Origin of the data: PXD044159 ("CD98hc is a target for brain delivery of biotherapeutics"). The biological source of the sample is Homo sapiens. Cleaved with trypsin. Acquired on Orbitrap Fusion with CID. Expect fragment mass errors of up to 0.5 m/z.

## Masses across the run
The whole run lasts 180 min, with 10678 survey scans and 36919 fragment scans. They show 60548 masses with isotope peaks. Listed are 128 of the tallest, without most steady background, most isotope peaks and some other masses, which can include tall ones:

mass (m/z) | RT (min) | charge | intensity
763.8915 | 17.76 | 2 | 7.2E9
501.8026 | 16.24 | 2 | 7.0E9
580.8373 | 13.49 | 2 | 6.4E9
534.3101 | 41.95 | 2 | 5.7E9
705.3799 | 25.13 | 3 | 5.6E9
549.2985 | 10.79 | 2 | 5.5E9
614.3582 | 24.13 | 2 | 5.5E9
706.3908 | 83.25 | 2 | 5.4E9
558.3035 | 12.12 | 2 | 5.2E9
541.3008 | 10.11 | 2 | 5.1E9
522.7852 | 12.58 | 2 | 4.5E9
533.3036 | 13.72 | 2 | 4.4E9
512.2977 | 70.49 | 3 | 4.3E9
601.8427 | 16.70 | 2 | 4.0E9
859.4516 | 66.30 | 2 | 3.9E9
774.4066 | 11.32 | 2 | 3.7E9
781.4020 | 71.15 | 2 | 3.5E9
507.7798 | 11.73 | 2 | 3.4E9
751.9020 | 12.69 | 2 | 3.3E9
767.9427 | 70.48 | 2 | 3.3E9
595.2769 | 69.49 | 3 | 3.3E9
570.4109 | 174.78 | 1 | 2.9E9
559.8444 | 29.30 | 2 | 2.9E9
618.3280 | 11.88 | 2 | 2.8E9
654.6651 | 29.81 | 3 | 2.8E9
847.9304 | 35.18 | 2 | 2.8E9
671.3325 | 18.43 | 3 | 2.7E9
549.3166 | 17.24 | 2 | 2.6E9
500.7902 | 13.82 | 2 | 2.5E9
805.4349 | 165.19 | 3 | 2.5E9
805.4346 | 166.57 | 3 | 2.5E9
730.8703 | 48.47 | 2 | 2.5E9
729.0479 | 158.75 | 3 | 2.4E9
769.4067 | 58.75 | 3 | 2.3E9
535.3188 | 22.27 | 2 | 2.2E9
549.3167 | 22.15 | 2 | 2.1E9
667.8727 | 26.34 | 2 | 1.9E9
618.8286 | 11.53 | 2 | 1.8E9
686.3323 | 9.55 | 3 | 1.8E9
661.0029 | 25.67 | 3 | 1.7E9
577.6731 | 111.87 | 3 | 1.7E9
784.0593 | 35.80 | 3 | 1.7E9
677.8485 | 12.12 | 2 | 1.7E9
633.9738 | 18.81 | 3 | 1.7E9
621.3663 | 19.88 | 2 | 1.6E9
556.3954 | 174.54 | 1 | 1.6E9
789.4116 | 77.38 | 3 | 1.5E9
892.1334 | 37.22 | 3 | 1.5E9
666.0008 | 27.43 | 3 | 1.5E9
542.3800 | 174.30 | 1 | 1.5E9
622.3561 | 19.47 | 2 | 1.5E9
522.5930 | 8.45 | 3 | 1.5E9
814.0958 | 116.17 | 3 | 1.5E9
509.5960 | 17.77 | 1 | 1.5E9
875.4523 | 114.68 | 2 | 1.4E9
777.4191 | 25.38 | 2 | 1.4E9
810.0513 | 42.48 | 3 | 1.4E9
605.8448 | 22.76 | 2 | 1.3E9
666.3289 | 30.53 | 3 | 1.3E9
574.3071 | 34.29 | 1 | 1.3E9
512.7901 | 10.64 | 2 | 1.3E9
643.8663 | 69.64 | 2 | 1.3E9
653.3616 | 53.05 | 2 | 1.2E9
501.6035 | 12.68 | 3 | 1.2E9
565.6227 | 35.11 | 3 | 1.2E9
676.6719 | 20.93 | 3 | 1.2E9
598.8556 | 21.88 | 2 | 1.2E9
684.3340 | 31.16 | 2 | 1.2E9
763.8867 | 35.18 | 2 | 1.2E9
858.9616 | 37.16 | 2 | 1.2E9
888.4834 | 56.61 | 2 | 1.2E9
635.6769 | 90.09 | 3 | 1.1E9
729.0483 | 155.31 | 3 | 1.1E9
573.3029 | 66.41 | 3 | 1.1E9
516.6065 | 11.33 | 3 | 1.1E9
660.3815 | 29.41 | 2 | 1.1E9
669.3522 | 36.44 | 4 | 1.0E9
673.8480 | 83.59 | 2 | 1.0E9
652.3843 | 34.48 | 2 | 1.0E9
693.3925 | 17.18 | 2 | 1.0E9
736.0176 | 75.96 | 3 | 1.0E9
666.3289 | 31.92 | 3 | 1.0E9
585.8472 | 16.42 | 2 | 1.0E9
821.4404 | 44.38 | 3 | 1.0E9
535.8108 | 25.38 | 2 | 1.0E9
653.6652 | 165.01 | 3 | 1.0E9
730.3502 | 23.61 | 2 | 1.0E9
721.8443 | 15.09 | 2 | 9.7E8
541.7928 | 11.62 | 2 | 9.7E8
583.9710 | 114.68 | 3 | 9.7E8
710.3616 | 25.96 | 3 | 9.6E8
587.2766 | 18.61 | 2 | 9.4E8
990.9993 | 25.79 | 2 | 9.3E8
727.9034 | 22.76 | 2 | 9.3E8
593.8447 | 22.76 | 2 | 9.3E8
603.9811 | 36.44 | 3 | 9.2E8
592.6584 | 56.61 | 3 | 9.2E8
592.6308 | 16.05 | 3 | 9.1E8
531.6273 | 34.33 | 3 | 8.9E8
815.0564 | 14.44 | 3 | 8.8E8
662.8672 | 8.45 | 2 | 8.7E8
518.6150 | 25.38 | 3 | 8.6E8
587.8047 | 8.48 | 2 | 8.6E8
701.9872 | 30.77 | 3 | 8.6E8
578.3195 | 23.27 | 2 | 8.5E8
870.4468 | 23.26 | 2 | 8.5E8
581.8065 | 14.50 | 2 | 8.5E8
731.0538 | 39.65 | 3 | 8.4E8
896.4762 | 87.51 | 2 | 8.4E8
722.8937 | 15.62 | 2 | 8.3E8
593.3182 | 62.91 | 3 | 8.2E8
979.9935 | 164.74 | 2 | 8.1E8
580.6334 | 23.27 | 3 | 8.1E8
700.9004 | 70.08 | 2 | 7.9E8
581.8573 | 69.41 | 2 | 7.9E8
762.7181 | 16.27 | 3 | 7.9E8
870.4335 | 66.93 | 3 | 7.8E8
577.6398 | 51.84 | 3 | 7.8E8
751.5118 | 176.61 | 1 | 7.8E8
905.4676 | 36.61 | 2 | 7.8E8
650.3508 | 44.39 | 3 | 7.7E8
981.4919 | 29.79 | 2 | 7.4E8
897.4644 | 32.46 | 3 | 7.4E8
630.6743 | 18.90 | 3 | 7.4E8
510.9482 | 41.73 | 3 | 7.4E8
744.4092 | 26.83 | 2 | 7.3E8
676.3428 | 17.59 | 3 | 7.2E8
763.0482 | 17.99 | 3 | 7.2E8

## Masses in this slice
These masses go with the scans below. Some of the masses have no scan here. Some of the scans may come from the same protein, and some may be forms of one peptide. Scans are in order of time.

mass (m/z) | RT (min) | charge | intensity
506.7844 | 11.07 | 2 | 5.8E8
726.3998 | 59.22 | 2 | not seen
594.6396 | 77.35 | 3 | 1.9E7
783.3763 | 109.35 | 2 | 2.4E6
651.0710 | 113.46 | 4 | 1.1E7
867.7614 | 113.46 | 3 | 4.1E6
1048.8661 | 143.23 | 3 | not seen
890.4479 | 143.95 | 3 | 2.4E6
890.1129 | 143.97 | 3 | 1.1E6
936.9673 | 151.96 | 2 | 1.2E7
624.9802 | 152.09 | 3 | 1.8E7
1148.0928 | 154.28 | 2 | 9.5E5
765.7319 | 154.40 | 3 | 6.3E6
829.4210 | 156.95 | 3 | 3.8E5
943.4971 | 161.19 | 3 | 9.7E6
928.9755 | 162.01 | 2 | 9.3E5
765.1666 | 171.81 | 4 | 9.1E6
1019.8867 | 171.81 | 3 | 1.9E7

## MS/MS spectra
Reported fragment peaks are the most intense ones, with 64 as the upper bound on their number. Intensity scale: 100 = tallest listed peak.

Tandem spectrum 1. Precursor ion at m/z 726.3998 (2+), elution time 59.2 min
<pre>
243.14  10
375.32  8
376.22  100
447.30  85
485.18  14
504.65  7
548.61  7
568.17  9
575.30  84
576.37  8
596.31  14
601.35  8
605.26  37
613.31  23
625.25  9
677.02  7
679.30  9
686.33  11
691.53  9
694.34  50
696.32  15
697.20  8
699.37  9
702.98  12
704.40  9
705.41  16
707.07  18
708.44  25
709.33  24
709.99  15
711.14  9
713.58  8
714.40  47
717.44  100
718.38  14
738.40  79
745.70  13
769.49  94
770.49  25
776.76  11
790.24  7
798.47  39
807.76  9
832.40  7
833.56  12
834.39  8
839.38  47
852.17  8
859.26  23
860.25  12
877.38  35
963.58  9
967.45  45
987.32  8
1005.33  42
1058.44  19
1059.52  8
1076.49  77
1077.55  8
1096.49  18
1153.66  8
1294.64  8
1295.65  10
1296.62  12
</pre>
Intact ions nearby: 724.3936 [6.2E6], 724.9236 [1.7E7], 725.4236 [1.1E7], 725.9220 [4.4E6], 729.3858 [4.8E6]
Top hit: LELEQTYQAK[TMT6plex] [high, 99%]
Source protein: Lamin-B2 (LMNB2, Q03252)
Annotated peaks:
m/z 243.14: b2
m/z 376.22: y1
m/z 447.30: y2
m/z 485.18: b4
m/z 548.61: y7(2+)
m/z 575.30: y3
m/z 576.37: y3 iso1
m/z 596.31: b5-17 or y8-18(2+)
m/z 605.26: y8(2+)
m/z 613.31: b5
m/z 686.33: a6
m/z 696.32: b6-18
m/z 714.40: b6
m/z 717.44: precursor-18(2+)
m/z 738.40: y4
m/z 839.38: y5
m/z 877.38: b7
m/z 967.45: y6
m/z 1005.33: b8
m/z 1058.44: b9-18
m/z 1076.49: b9
m/z 1077.55: b9 iso1
m/z 1096.49: y7

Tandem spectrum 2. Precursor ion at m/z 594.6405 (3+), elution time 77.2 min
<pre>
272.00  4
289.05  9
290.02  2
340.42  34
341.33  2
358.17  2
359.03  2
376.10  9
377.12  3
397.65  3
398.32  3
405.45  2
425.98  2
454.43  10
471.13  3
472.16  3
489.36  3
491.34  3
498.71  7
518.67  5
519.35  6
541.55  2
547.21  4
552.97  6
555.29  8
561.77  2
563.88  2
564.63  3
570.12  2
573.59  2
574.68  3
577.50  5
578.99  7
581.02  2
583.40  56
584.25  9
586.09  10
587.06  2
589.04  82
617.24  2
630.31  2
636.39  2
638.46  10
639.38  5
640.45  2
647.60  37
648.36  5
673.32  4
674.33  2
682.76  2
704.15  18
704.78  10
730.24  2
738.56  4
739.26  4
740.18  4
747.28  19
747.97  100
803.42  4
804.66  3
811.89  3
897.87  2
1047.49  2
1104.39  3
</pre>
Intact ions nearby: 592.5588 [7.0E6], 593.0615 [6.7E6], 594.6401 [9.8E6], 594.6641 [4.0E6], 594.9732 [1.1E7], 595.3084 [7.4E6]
Top hit: C[Carbamidomethyl]QSLQEELDFRK[TMT6plex] [high, 99%]
Source protein: Lamin-B2 (LMNB2, Q03252)
Annotated peaks:
m/z 272.00: b2-17
m/z 289.05: b2
m/z 340.42: y3(2+) or y6-18(3+)
m/z 376.10: b3 or y1
m/z 454.43: y5(2+)
m/z 471.13: b4-18
m/z 472.16: b4-17
m/z 489.36: b4
m/z 518.67: y6(2+)
m/z 583.40: y7(2+)
m/z 589.04: precursor-18(3+)
m/z 617.24: b5
m/z 638.46: y8-18(2+)
m/z 647.60: y8(2+)
m/z 704.15: y9(2+) or b11(2+)
m/z 747.28: y10(2+)

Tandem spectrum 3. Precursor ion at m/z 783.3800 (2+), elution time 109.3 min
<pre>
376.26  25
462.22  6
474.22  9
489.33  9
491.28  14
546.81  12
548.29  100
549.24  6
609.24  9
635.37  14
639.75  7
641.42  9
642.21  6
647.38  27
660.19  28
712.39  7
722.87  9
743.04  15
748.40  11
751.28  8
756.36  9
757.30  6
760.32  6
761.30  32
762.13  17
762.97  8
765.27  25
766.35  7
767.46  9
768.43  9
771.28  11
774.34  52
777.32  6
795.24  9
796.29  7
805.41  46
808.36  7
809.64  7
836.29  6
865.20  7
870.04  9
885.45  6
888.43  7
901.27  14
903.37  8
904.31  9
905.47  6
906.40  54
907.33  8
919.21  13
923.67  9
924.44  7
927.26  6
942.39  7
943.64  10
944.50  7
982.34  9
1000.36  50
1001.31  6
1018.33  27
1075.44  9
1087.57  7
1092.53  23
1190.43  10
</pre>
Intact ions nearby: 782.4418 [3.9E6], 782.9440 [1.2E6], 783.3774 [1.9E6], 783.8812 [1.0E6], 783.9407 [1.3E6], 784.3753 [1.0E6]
Top hit: DGDWWTGTVGDK[TMT6plex] [fairly high, 90%]
Source protein: Intersectin-1 (ITSN1, Q15811)
Annotated peaks:
m/z 376.26: y1
m/z 474.22: y2-17 or b4
m/z 491.28: y2
m/z 546.81: y8(2+)
m/z 548.29: y3
m/z 549.24: y3 iso1
m/z 639.75: y9(2+)
m/z 647.38: y4
m/z 660.19: b5
m/z 748.40: y5
m/z 761.30: b6
m/z 762.13: b6 iso1
m/z 774.34: precursor-18(2+)
m/z 805.41: y6
m/z 888.43: y7-18
m/z 901.27: b8-18
m/z 906.40: y7
m/z 907.33: y7 iso1
m/z 919.21: b8
m/z 1000.36: b9-18
m/z 1001.31: b9-18 iso1
m/z 1018.33: b9
m/z 1075.44: b10
m/z 1092.53: y8
m/z 1190.43: b11

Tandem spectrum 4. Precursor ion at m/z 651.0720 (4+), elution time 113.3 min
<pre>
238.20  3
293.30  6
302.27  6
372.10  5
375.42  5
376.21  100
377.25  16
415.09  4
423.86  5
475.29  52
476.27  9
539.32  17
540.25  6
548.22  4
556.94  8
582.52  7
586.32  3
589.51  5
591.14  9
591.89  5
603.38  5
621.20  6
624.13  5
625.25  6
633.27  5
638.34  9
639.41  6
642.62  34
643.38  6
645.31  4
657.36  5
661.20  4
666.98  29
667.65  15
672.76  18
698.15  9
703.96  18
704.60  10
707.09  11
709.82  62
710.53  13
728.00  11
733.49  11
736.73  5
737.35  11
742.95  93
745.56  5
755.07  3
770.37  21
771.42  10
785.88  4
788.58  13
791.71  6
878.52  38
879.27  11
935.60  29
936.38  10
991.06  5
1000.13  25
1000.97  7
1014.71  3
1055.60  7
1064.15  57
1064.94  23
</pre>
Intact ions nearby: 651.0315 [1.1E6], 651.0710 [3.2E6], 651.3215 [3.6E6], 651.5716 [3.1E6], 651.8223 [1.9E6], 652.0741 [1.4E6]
Top hit: NDPHLC[Carbamidomethyl]DFIETHYLNEQVK[TMT6plex] [high, 99%]
Source protein: Ferritin heavy chain (FTH1, P02794)
Annotated peaks:
m/z 238.20: y2(2+)
m/z 302.27: y3(2+)
m/z 376.21: y1
m/z 377.25: y1 iso1
m/z 423.86: y5(2+)
m/z 475.29: y2
m/z 476.27: y2 iso1
m/z 556.94: b9(2+)
m/z 603.38: y3
m/z 621.20: b10(2+)
m/z 666.98: b16(3+)
m/z 709.82: b17(3+)
m/z 737.35: b6
m/z 742.95: b18(3+)
m/z 745.56: y10(2+)
m/z 878.52: b14(2+)
m/z 935.60: b15(2+)
m/z 1000.13: b16(2+)
m/z 1064.15: b17(2+)

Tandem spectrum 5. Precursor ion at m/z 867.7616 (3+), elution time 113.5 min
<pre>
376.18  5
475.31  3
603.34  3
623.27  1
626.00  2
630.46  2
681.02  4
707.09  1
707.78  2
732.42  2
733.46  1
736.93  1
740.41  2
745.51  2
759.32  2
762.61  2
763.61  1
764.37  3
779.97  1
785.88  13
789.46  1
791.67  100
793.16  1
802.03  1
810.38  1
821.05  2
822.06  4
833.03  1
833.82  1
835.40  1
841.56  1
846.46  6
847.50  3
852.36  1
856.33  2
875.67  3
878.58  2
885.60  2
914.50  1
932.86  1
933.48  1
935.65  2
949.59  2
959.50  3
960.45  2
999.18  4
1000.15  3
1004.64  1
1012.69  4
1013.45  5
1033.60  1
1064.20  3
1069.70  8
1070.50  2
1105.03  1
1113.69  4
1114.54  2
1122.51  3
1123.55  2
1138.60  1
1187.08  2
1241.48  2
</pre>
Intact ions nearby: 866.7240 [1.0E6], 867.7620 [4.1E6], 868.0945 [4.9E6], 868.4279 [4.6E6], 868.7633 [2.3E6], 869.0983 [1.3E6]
The same neutral mass as scan 4, at another charge and at about the same time. The peaks in common include scan 4's b17(2+), y1, y2 and y3.
Top hit: NDPHLC[Carbamidomethyl]DFIETHYLNEQVK[TMT6plex] [high, 99%]
Source protein: Ferritin heavy chain (FTH1, P02794)
Annotated peaks:
m/z 376.18: y1
m/z 475.31: y2
m/z 603.34: y3
m/z 681.02: y9(2+)
m/z 732.42: y4
m/z 733.46: y4 iso1
m/z 785.88: y17-17(3+) or y17-18(3+)
m/z 791.67: y17(3+)
m/z 822.06: b13(2+)
m/z 846.46: y5
m/z 847.50: y5 iso1
m/z 875.67: y12(2+)
m/z 959.50: y6
m/z 960.45: y6 iso1
m/z 1013.45: y14(2+)
m/z 1064.20: b17(2+)
m/z 1069.70: y15(2+)
m/z 1113.69: b18(2+)
m/z 1122.51: y7
m/z 1123.55: y7 iso1

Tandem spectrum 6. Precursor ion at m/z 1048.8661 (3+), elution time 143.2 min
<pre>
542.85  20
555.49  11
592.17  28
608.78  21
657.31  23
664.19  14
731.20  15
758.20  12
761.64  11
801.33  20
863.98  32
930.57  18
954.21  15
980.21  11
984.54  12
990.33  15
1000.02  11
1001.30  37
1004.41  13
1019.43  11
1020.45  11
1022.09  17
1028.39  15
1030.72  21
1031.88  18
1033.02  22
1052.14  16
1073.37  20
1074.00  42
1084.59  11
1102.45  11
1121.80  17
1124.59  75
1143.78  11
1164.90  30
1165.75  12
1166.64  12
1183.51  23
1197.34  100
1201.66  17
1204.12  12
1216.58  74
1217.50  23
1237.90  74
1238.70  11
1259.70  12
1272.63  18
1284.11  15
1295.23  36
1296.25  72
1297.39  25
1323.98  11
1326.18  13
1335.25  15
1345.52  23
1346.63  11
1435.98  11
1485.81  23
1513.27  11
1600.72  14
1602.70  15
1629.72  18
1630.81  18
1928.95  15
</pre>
Top hit: [TMT6plex]-SQLVSGEATVAELDGLEPDTEYTVHVR [high, 99%]
Source protein: Collagen alpha-1(VII) chain (COL7A1, Q02388)
Annotated peaks:
m/z 608.78: y10(2+)
m/z 657.31: b4
m/z 758.20: y13(2+) or b13(2+)
m/z 801.33: b6
m/z 930.57: b7
m/z 1001.30: b8
m/z 1004.41: y8
m/z 1022.09: y18(2+)
m/z 1102.45: b9
m/z 1121.80: b20(2+)
m/z 1183.51: b10-18
m/z 1201.66: b10
m/z 1216.58: y10
m/z 1217.50: y10 iso1
m/z 1272.63: b11
m/z 1345.52: y11
m/z 1346.63: y11 iso1
m/z 1435.98: b25(2+)
m/z 1485.81: b26(2+)
m/z 1629.72: b14
m/z 1928.95: b17

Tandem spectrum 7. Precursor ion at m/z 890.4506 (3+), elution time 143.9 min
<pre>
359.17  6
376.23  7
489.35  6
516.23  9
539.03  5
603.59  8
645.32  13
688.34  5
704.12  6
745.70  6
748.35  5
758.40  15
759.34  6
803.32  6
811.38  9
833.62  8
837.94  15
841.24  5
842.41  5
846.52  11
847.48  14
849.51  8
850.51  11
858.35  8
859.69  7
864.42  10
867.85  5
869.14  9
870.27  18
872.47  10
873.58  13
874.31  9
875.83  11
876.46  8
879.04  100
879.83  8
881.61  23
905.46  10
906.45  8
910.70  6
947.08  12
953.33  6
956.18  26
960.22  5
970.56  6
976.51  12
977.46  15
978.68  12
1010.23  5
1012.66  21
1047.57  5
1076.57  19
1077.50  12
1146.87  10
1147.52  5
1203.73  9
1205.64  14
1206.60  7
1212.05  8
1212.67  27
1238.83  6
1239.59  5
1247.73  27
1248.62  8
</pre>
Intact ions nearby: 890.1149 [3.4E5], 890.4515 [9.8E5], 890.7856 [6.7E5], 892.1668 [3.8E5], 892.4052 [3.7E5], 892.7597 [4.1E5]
Top hit: [TMT6plex]-TTTTNTQVEGDDEAAFLERLAR isolated at M+2 [low, 40%]; alternatively [TMT6plex]-TTTTNTQ[Deamidated]VEGDDEAAFLERLAR isolated at M+1 [very low, 25%]; alternatively [TMT6plex]-TTTTN[Deamidated]TQVEGDDEAAFLERLAR isolated at M+1 [very low, 10%]
The 1 Da shift has two readings: isotope or deamidation.
Source protein: Caldesmon (CALD1, Q05682), if the peptide is right
Annotated peaks, taking the likeliest candidate:
m/z 359.17: y3
m/z 748.35: b5
m/z 811.38: b13(2+)
m/z 849.51: b6
m/z 873.58: b15-18(2+)
m/z 947.08: b16-18(2+)
m/z 956.18: b16(2+)
m/z 977.46: b7
m/z 1012.66: b17(2+)
m/z 1076.57: b8
m/z 1077.50: b8 iso1
m/z 1205.64: b9
m/z 1206.60: b9 iso1
m/z 1212.05: b20(2+)

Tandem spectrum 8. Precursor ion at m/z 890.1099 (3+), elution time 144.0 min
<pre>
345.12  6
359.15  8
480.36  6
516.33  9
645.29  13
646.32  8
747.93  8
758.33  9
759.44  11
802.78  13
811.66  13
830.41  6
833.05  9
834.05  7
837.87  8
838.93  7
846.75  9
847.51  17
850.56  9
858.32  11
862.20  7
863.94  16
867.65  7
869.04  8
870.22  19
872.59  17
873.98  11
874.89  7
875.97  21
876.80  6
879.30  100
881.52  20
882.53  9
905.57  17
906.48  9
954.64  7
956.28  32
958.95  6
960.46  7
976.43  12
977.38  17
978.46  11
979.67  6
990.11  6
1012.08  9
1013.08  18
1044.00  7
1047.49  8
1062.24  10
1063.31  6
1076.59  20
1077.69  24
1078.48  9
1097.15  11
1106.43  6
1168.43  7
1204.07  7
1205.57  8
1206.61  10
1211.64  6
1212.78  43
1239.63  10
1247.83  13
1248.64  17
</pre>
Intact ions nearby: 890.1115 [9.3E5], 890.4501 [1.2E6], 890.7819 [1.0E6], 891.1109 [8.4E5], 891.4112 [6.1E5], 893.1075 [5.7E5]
Top hit: [TMT6plex]-TTTTNTQVEGDDEAAFLER[Deamidated]LAR [fairly high, 85%]
Source protein: Caldesmon (CALD1, Q05682)
Annotated peaks:
m/z 359.15: y3
m/z 516.33: y4
m/z 645.29: y5
m/z 758.33: y6
m/z 811.66: b13(2+)
m/z 846.75: b14(2+) or y15(2+)
m/z 905.57: y7
m/z 906.48: y7 iso1
m/z 956.28: b16(2+)
m/z 960.46: b7-17
m/z 976.43: y8
m/z 977.38: b7
m/z 978.46: b7 iso1
m/z 1047.49: y9
m/z 1076.59: b8
m/z 1205.57: b9
m/z 1247.83: b21(2+)

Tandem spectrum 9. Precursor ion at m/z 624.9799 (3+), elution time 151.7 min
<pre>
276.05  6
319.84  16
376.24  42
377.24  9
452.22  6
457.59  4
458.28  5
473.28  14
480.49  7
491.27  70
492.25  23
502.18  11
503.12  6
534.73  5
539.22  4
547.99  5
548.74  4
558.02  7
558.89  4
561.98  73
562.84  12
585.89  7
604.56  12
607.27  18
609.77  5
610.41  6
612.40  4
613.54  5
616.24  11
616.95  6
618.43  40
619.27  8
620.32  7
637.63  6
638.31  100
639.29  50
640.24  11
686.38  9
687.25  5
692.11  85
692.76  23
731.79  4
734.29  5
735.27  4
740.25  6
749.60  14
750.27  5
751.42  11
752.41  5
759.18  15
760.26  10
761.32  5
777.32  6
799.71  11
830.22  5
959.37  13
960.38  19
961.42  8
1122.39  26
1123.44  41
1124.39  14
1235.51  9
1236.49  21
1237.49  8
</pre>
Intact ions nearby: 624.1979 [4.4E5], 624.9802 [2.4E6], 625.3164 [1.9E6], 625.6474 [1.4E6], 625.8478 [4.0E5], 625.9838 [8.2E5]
Top hit: M[Oxidation]GAPESGLAEYLFDK[TMT6plex] [fairly high, 95%]
Source protein: Ferritin heavy chain (FTH1, P02794)
Annotated peaks:
m/z 276.05: b3
m/z 319.84: y3(2+)
m/z 376.24: y1
m/z 377.24: y1 iso1
m/z 473.28: y2-18
m/z 491.27: y2
m/z 492.25: y2 iso1
m/z 502.18: b5
m/z 548.74: y7-18(2+)
m/z 558.02: y7(2+)
m/z 561.98: b11(2+)
m/z 618.43: b12(2+)
m/z 638.31: y3
m/z 639.29: y3 iso1
m/z 686.38: y10(2+)
m/z 692.11: b13(2+)
m/z 740.25: b14-18(2+)
m/z 749.60: b14(2+)
m/z 751.42: y4
m/z 752.41: y4 iso1
m/z 759.18: b8
m/z 799.71: y12(2+)
m/z 830.22: b9
m/z 959.37: b10
m/z 1122.39: b11
m/z 1235.51: b12

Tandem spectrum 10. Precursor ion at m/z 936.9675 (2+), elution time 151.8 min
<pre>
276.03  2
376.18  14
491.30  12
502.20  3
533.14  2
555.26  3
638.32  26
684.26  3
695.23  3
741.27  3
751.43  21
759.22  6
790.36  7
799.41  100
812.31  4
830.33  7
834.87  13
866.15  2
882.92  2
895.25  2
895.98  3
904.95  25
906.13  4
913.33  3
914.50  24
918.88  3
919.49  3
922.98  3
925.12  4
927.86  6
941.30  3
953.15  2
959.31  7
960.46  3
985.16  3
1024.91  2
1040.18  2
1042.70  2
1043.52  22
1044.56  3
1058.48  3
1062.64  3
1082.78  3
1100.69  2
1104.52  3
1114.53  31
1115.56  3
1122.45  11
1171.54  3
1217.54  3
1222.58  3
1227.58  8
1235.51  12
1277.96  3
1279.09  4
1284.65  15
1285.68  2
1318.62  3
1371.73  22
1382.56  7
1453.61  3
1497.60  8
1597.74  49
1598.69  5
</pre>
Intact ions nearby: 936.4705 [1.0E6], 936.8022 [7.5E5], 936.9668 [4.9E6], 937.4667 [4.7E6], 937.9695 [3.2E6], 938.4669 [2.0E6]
The same neutral mass as scan 9, at another charge and at about the same time. The peaks in common include scan 9's b10, b11, b12, y1, y2, y3, y4 and y12(2+).
Top hit: M[Oxidation]GAPESGLAEYLFDK[TMT6plex] [high, 99%]
Source protein: Ferritin heavy chain (FTH1, P02794)
Annotated peaks:
m/z 276.03: b3
m/z 376.18: y1
m/z 491.30: y2
m/z 502.20: b5
m/z 638.32: y3
m/z 741.27: b8-18
m/z 751.43: y4
m/z 759.22: b8
m/z 799.41: y12(2+)
m/z 812.31: b9-18
m/z 830.33: b9
m/z 834.87: y13(2+)
m/z 914.50: y5
m/z 941.30: b10-18
m/z 959.31: b10
m/z 960.46: b10 iso1
m/z 1043.52: y6
m/z 1044.56: y6 iso1
m/z 1104.52: b11-18
m/z 1114.53: y7
m/z 1115.56: y7 iso1
m/z 1122.45: b11
m/z 1217.54: b12-18
m/z 1227.58: y8
m/z 1235.51: b12
m/z 1284.65: y9
m/z 1285.68: y9 iso1
m/z 1371.73: y10
m/z 1382.56: b13
m/z 1497.60: b14
m/z 1597.74: y12
m/z 1598.69: y12 iso1

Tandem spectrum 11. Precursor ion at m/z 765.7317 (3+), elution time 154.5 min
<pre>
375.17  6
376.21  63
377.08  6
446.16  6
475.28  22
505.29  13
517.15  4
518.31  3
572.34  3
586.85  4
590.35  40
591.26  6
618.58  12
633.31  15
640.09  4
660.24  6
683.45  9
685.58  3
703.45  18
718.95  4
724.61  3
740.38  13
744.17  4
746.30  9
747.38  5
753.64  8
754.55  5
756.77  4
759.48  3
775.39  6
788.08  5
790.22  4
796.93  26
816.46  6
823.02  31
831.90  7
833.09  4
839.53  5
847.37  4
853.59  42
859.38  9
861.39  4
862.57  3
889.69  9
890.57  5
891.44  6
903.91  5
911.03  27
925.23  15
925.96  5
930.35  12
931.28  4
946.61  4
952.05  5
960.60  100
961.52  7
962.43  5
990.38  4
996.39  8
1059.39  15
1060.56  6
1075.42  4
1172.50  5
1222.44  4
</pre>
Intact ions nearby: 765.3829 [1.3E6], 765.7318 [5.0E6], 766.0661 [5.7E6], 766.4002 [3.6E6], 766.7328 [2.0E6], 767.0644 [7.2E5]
Top hit: DVM[Oxidation]QQQLAEYQELLDVK[TMT6plex] [high, 99%]
Source protein: Lamin-B2 (LMNB2, Q03252)
Annotated peaks:
m/z 376.21: y1
m/z 377.08: y1 iso1
m/z 475.28: y2
m/z 572.34: y3-18
m/z 590.35: y3
m/z 591.26: y3 iso1
m/z 683.45: y9(2+)
m/z 703.45: y4
m/z 718.95: y10(2+)
m/z 740.38: b12(2+)
m/z 746.30: b6
m/z 747.38: b6 iso1
m/z 775.39: y11(2+)
m/z 796.93: b13(2+)
m/z 816.46: y5
m/z 839.53: y12(2+)
m/z 853.59: b14(2+)
m/z 859.38: b7
m/z 911.03: b15(2+)
m/z 930.35: b8
m/z 931.28: b8 iso1
m/z 960.60: b16(2+)
m/z 1059.39: b9
m/z 1060.56: b9 iso1
m/z 1222.44: b10

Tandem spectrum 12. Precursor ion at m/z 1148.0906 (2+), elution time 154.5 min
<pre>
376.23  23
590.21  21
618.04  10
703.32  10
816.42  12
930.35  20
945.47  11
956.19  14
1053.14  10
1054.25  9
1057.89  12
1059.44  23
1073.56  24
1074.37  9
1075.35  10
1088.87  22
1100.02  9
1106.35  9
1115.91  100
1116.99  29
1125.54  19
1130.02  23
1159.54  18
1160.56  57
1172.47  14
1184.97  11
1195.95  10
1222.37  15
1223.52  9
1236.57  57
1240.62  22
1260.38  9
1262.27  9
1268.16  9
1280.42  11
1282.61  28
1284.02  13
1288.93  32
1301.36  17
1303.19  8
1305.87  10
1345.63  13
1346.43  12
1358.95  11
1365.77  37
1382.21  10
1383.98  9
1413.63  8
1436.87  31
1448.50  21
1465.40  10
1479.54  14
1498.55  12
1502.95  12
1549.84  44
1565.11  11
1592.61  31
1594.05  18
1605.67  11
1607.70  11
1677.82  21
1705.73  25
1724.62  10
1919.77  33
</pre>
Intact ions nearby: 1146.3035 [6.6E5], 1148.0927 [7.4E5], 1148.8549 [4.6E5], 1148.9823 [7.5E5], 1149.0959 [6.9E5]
Same neutral mass as scan 11, in a different charge state and at about the same time. The peaks in common include scan 11's b8, b9, b10, y1, y4 and y5.
Top hit: DVM[Oxidation]QQQLAEYQELLDVK[TMT6plex] [high, 99%]
Source protein: Lamin-B2 (LMNB2, Q03252)
Annotated peaks:
m/z 376.23: y1
m/z 590.21: y3 or a5
m/z 618.04: b5
m/z 703.32: y4
m/z 816.42: y5
m/z 930.35: b8
m/z 945.47: y6
m/z 1059.44: b9
m/z 1073.56: y7
m/z 1074.37: y7 iso1
m/z 1222.37: b10
m/z 1223.52: b10 iso1
m/z 1236.57: y8
m/z 1365.77: y9
m/z 1436.87: y10
m/z 1479.54: b12
m/z 1549.84: y11
m/z 1592.61: b13
m/z 1677.82: y12
m/z 1705.73: b14
m/z 1919.77: b16

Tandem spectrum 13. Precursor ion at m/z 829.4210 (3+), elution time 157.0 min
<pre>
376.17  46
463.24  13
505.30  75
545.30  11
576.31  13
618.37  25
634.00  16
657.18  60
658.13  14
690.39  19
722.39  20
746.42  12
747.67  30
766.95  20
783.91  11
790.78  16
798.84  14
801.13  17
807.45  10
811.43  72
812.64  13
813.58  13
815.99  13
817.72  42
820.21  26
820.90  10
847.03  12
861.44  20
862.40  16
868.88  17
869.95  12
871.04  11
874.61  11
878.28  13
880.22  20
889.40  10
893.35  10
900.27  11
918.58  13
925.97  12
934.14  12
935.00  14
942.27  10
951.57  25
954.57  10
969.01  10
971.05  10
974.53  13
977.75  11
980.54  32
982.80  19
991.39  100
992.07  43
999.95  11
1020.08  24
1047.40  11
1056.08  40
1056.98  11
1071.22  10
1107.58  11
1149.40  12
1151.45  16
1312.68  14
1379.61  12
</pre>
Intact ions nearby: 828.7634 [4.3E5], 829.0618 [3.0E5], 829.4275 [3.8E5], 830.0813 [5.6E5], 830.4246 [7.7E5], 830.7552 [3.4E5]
Top hit: [TMT6plex]-ESYISDNLDLDMDQLEK[TMT6plex] [high, 99%]
Source protein: FERM domain-containing protein 6 (FRMD6, Q96NE9)
Annotated peaks:
m/z 376.17: y1
m/z 505.30: y2
m/z 576.31: b8(2+)
m/z 618.37: y3
m/z 634.00: b9(2+)
m/z 690.39: b10(2+)
m/z 722.39: b4
m/z 746.42: y4
m/z 747.67: b11(2+)
m/z 813.58: b12(2+)
m/z 861.44: y5
m/z 925.97: b14-18(2+)
m/z 935.00: b14(2+)
m/z 991.39: b15(2+)
m/z 1056.08: b16(2+)
m/z 1107.58: y7
m/z 1151.45: b8
m/z 1379.61: b10

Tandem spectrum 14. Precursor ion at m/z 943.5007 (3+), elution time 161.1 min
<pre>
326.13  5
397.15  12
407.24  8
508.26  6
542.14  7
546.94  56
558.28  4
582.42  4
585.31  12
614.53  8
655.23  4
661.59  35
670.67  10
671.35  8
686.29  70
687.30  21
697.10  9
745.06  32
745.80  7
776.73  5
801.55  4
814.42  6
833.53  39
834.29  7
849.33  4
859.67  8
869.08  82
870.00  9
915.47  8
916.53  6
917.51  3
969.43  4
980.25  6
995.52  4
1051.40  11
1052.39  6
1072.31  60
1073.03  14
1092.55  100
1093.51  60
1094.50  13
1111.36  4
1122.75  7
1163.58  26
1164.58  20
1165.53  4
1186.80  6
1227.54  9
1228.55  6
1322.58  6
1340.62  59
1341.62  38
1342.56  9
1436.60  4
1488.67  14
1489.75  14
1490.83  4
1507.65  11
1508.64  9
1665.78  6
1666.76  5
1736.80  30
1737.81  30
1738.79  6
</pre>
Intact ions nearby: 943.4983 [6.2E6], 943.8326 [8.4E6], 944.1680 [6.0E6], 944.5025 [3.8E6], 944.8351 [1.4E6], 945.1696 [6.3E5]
Top hit: GTGLQPGEEELPDIAPPLVTPDEPK[TMT6plex] [very low, 25%]
Source protein: Ubiquitin carboxyl-terminal hydrolase 5 (USP5, P45974), if the peptide is right
Annotated peaks:
m/z 585.31: y3-17
m/z 661.59: y10(2+)
m/z 697.10: y11(2+)
m/z 814.42: y5
m/z 859.67: y14(2+)
m/z 915.47: y6
m/z 1111.36: b11
m/z 1186.80: y20(2+)
m/z 1227.54: b24(2+)
m/z 1436.60: b14
m/z 1507.65: b15
m/z 1508.64: b15 iso1

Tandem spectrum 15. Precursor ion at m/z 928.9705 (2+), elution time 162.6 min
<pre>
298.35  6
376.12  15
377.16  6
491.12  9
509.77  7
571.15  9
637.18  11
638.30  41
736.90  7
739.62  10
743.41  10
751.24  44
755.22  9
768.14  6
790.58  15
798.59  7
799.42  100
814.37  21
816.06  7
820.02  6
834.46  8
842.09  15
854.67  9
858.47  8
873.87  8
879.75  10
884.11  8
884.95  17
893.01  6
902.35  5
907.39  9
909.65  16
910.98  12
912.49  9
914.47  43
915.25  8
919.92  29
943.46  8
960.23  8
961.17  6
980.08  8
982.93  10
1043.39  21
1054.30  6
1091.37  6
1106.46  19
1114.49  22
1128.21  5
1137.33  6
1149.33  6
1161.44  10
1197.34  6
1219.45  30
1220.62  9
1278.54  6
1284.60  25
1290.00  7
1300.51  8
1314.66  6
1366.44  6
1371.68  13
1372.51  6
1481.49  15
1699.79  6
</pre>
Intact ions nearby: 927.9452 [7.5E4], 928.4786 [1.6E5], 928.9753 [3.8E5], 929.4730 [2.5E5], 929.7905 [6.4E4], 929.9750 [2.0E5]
Relative to scan 9, the neutral mass is about 15.99 Da lighter. Shared peaks include that scan's y1, y2, y3, y4 and y12(2+). Shifted by that mass: that scan's b8 to 743.41, b9 to 814.37, b10 to 943.46, b11 to 1106.46, b12 to 1219.45.
Top hit: MGAPESGLAEYLFDK[TMT6plex] [high, 99%]
Source protein: Ferritin heavy chain (FTH1, P02794)
Annotated peaks:
m/z 376.12: y1
m/z 491.12: y2
m/z 638.30: y3
m/z 743.41: b8
m/z 751.24: y4
m/z 790.58: y12-18(2+)
m/z 799.42: y12(2+)
m/z 814.37: b9
m/z 914.47: y5
m/z 919.92: precursor-18(2+)
m/z 943.46: b10
m/z 1043.39: y6
m/z 1106.46: b11
m/z 1114.49: y7
m/z 1219.45: b12
m/z 1220.62: b12 iso1
m/z 1284.60: y9
m/z 1366.44: b13
m/z 1371.68: y10
m/z 1372.51: y10 iso1
m/z 1481.49: b14

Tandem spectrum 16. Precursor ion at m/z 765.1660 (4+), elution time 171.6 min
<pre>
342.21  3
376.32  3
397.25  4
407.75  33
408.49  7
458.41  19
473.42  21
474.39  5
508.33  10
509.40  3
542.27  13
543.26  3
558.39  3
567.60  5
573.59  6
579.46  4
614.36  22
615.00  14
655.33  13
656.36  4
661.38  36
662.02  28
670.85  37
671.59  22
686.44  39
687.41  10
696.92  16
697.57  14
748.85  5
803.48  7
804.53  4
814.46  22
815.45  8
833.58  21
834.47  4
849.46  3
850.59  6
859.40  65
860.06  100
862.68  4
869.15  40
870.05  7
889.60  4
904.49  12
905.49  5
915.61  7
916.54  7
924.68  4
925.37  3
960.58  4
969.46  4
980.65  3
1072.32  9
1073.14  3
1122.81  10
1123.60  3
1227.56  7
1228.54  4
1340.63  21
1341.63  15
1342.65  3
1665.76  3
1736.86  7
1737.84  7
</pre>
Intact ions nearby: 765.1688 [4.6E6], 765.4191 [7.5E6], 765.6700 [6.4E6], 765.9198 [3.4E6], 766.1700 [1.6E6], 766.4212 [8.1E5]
Top hit: [TMT6plex]-GTGLQPGEEELPDIAPPLVTPDEPK[TMT6plex] [high, 99%]
Source protein: Ubiquitin carboxyl-terminal hydrolase 5 (USP5, P45974)
Annotated peaks:
m/z 376.32: y1
m/z 407.75: y5(2+)
m/z 458.41: y6(2+)
m/z 473.42: y2
m/z 474.39: y2 iso1
m/z 558.39: b4
m/z 614.36: b10(2+)
m/z 661.38: y10(2+)
m/z 670.85: b11(2+)
m/z 686.44: b5
m/z 687.41: b5 iso1
m/z 696.92: y11(2+)
m/z 814.46: y5
m/z 815.45: y5 iso1
m/z 833.58: b14(2+)
m/z 850.59: y14-18(2+)
m/z 859.40: y14(2+)
m/z 869.15: b15(2+)
m/z 915.61: y6
m/z 969.46: b8
m/z 980.65: y16(2+)
m/z 1072.32: b19(2+)
m/z 1122.81: b20(2+)
m/z 1227.56: b10
m/z 1228.54: b10 iso1
m/z 1340.63: b11
m/z 1341.63: b11 iso1
m/z 1665.76: b14
m/z 1736.86: b15
m/z 1737.84: b15 iso1

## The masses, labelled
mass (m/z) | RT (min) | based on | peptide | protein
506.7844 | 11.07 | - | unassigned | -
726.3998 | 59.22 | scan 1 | LELEQTYQAK[TMT6plex] | LMNB2
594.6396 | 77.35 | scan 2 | C[Carbamidomethyl]QSLQEELDFRK[TMT6plex] | LMNB2
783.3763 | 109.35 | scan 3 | DGDWWTGTVGDK[TMT6plex] | ITSN1
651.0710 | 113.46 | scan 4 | NDPHLC[Carbamidomethyl]DFIETHYLNEQVK[TMT6plex] | FTH1
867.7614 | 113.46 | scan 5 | NDPHLC[Carbamidomethyl]DFIETHYLNEQVK[TMT6plex] | FTH1
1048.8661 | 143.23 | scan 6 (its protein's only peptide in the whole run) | [TMT6plex]-SQLVSGEATVAELDGLEPDTEYTVHVR | COL7A1 (rests on one peptide)
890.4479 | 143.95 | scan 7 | [TMT6plex]-TTTTNTQVEGDDEAAFLERLAR isolated at M+2 (only a guess) | CALD1, if the peptide is right
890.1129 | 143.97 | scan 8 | [TMT6plex]-TTTTNTQVEGDDEAAFLER[Deamidated]LAR | CALD1
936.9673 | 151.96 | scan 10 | M[Oxidation]GAPESGLAEYLFDK[TMT6plex] | FTH1
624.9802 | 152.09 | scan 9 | M[Oxidation]GAPESGLAEYLFDK[TMT6plex] | FTH1
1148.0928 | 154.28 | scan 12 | DVM[Oxidation]QQQLAEYQELLDVK[TMT6plex] | LMNB2
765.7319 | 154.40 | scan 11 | DVM[Oxidation]QQQLAEYQELLDVK[TMT6plex] | LMNB2
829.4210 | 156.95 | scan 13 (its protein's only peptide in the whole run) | [TMT6plex]-ESYISDNLDLDMDQLEK[TMT6plex] | FRMD6 (rests on one peptide)
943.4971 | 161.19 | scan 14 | GTGLQPGEEELPDIAPPLVTPDEPK[TMT6plex] (only a guess) | USP5, if the peptide is right
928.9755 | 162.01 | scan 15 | MGAPESGLAEYLFDK[TMT6plex] | FTH1
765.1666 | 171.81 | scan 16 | [TMT6plex]-GTGLQPGEEELPDIAPPLVTPDEPK[TMT6plex] | USP5
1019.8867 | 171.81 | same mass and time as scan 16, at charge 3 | [TMT6plex]-GTGLQPGEEELPDIAPPLVTPDEPK[TMT6plex] | USP5

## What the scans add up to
- Scans 1, 2, 11 and 12: 3 peptides of Lamin-B2 (LMNB2, Q03252). These scans cover residues 212-223, 276-285 and 365-381 of its 620 residues.
- Scans 4, 5, 9, 10 and 15: 2 peptides of Ferritin heavy chain (FTH1, P02794). These scans cover residues 126-144 and 159-173 of its 183 residues.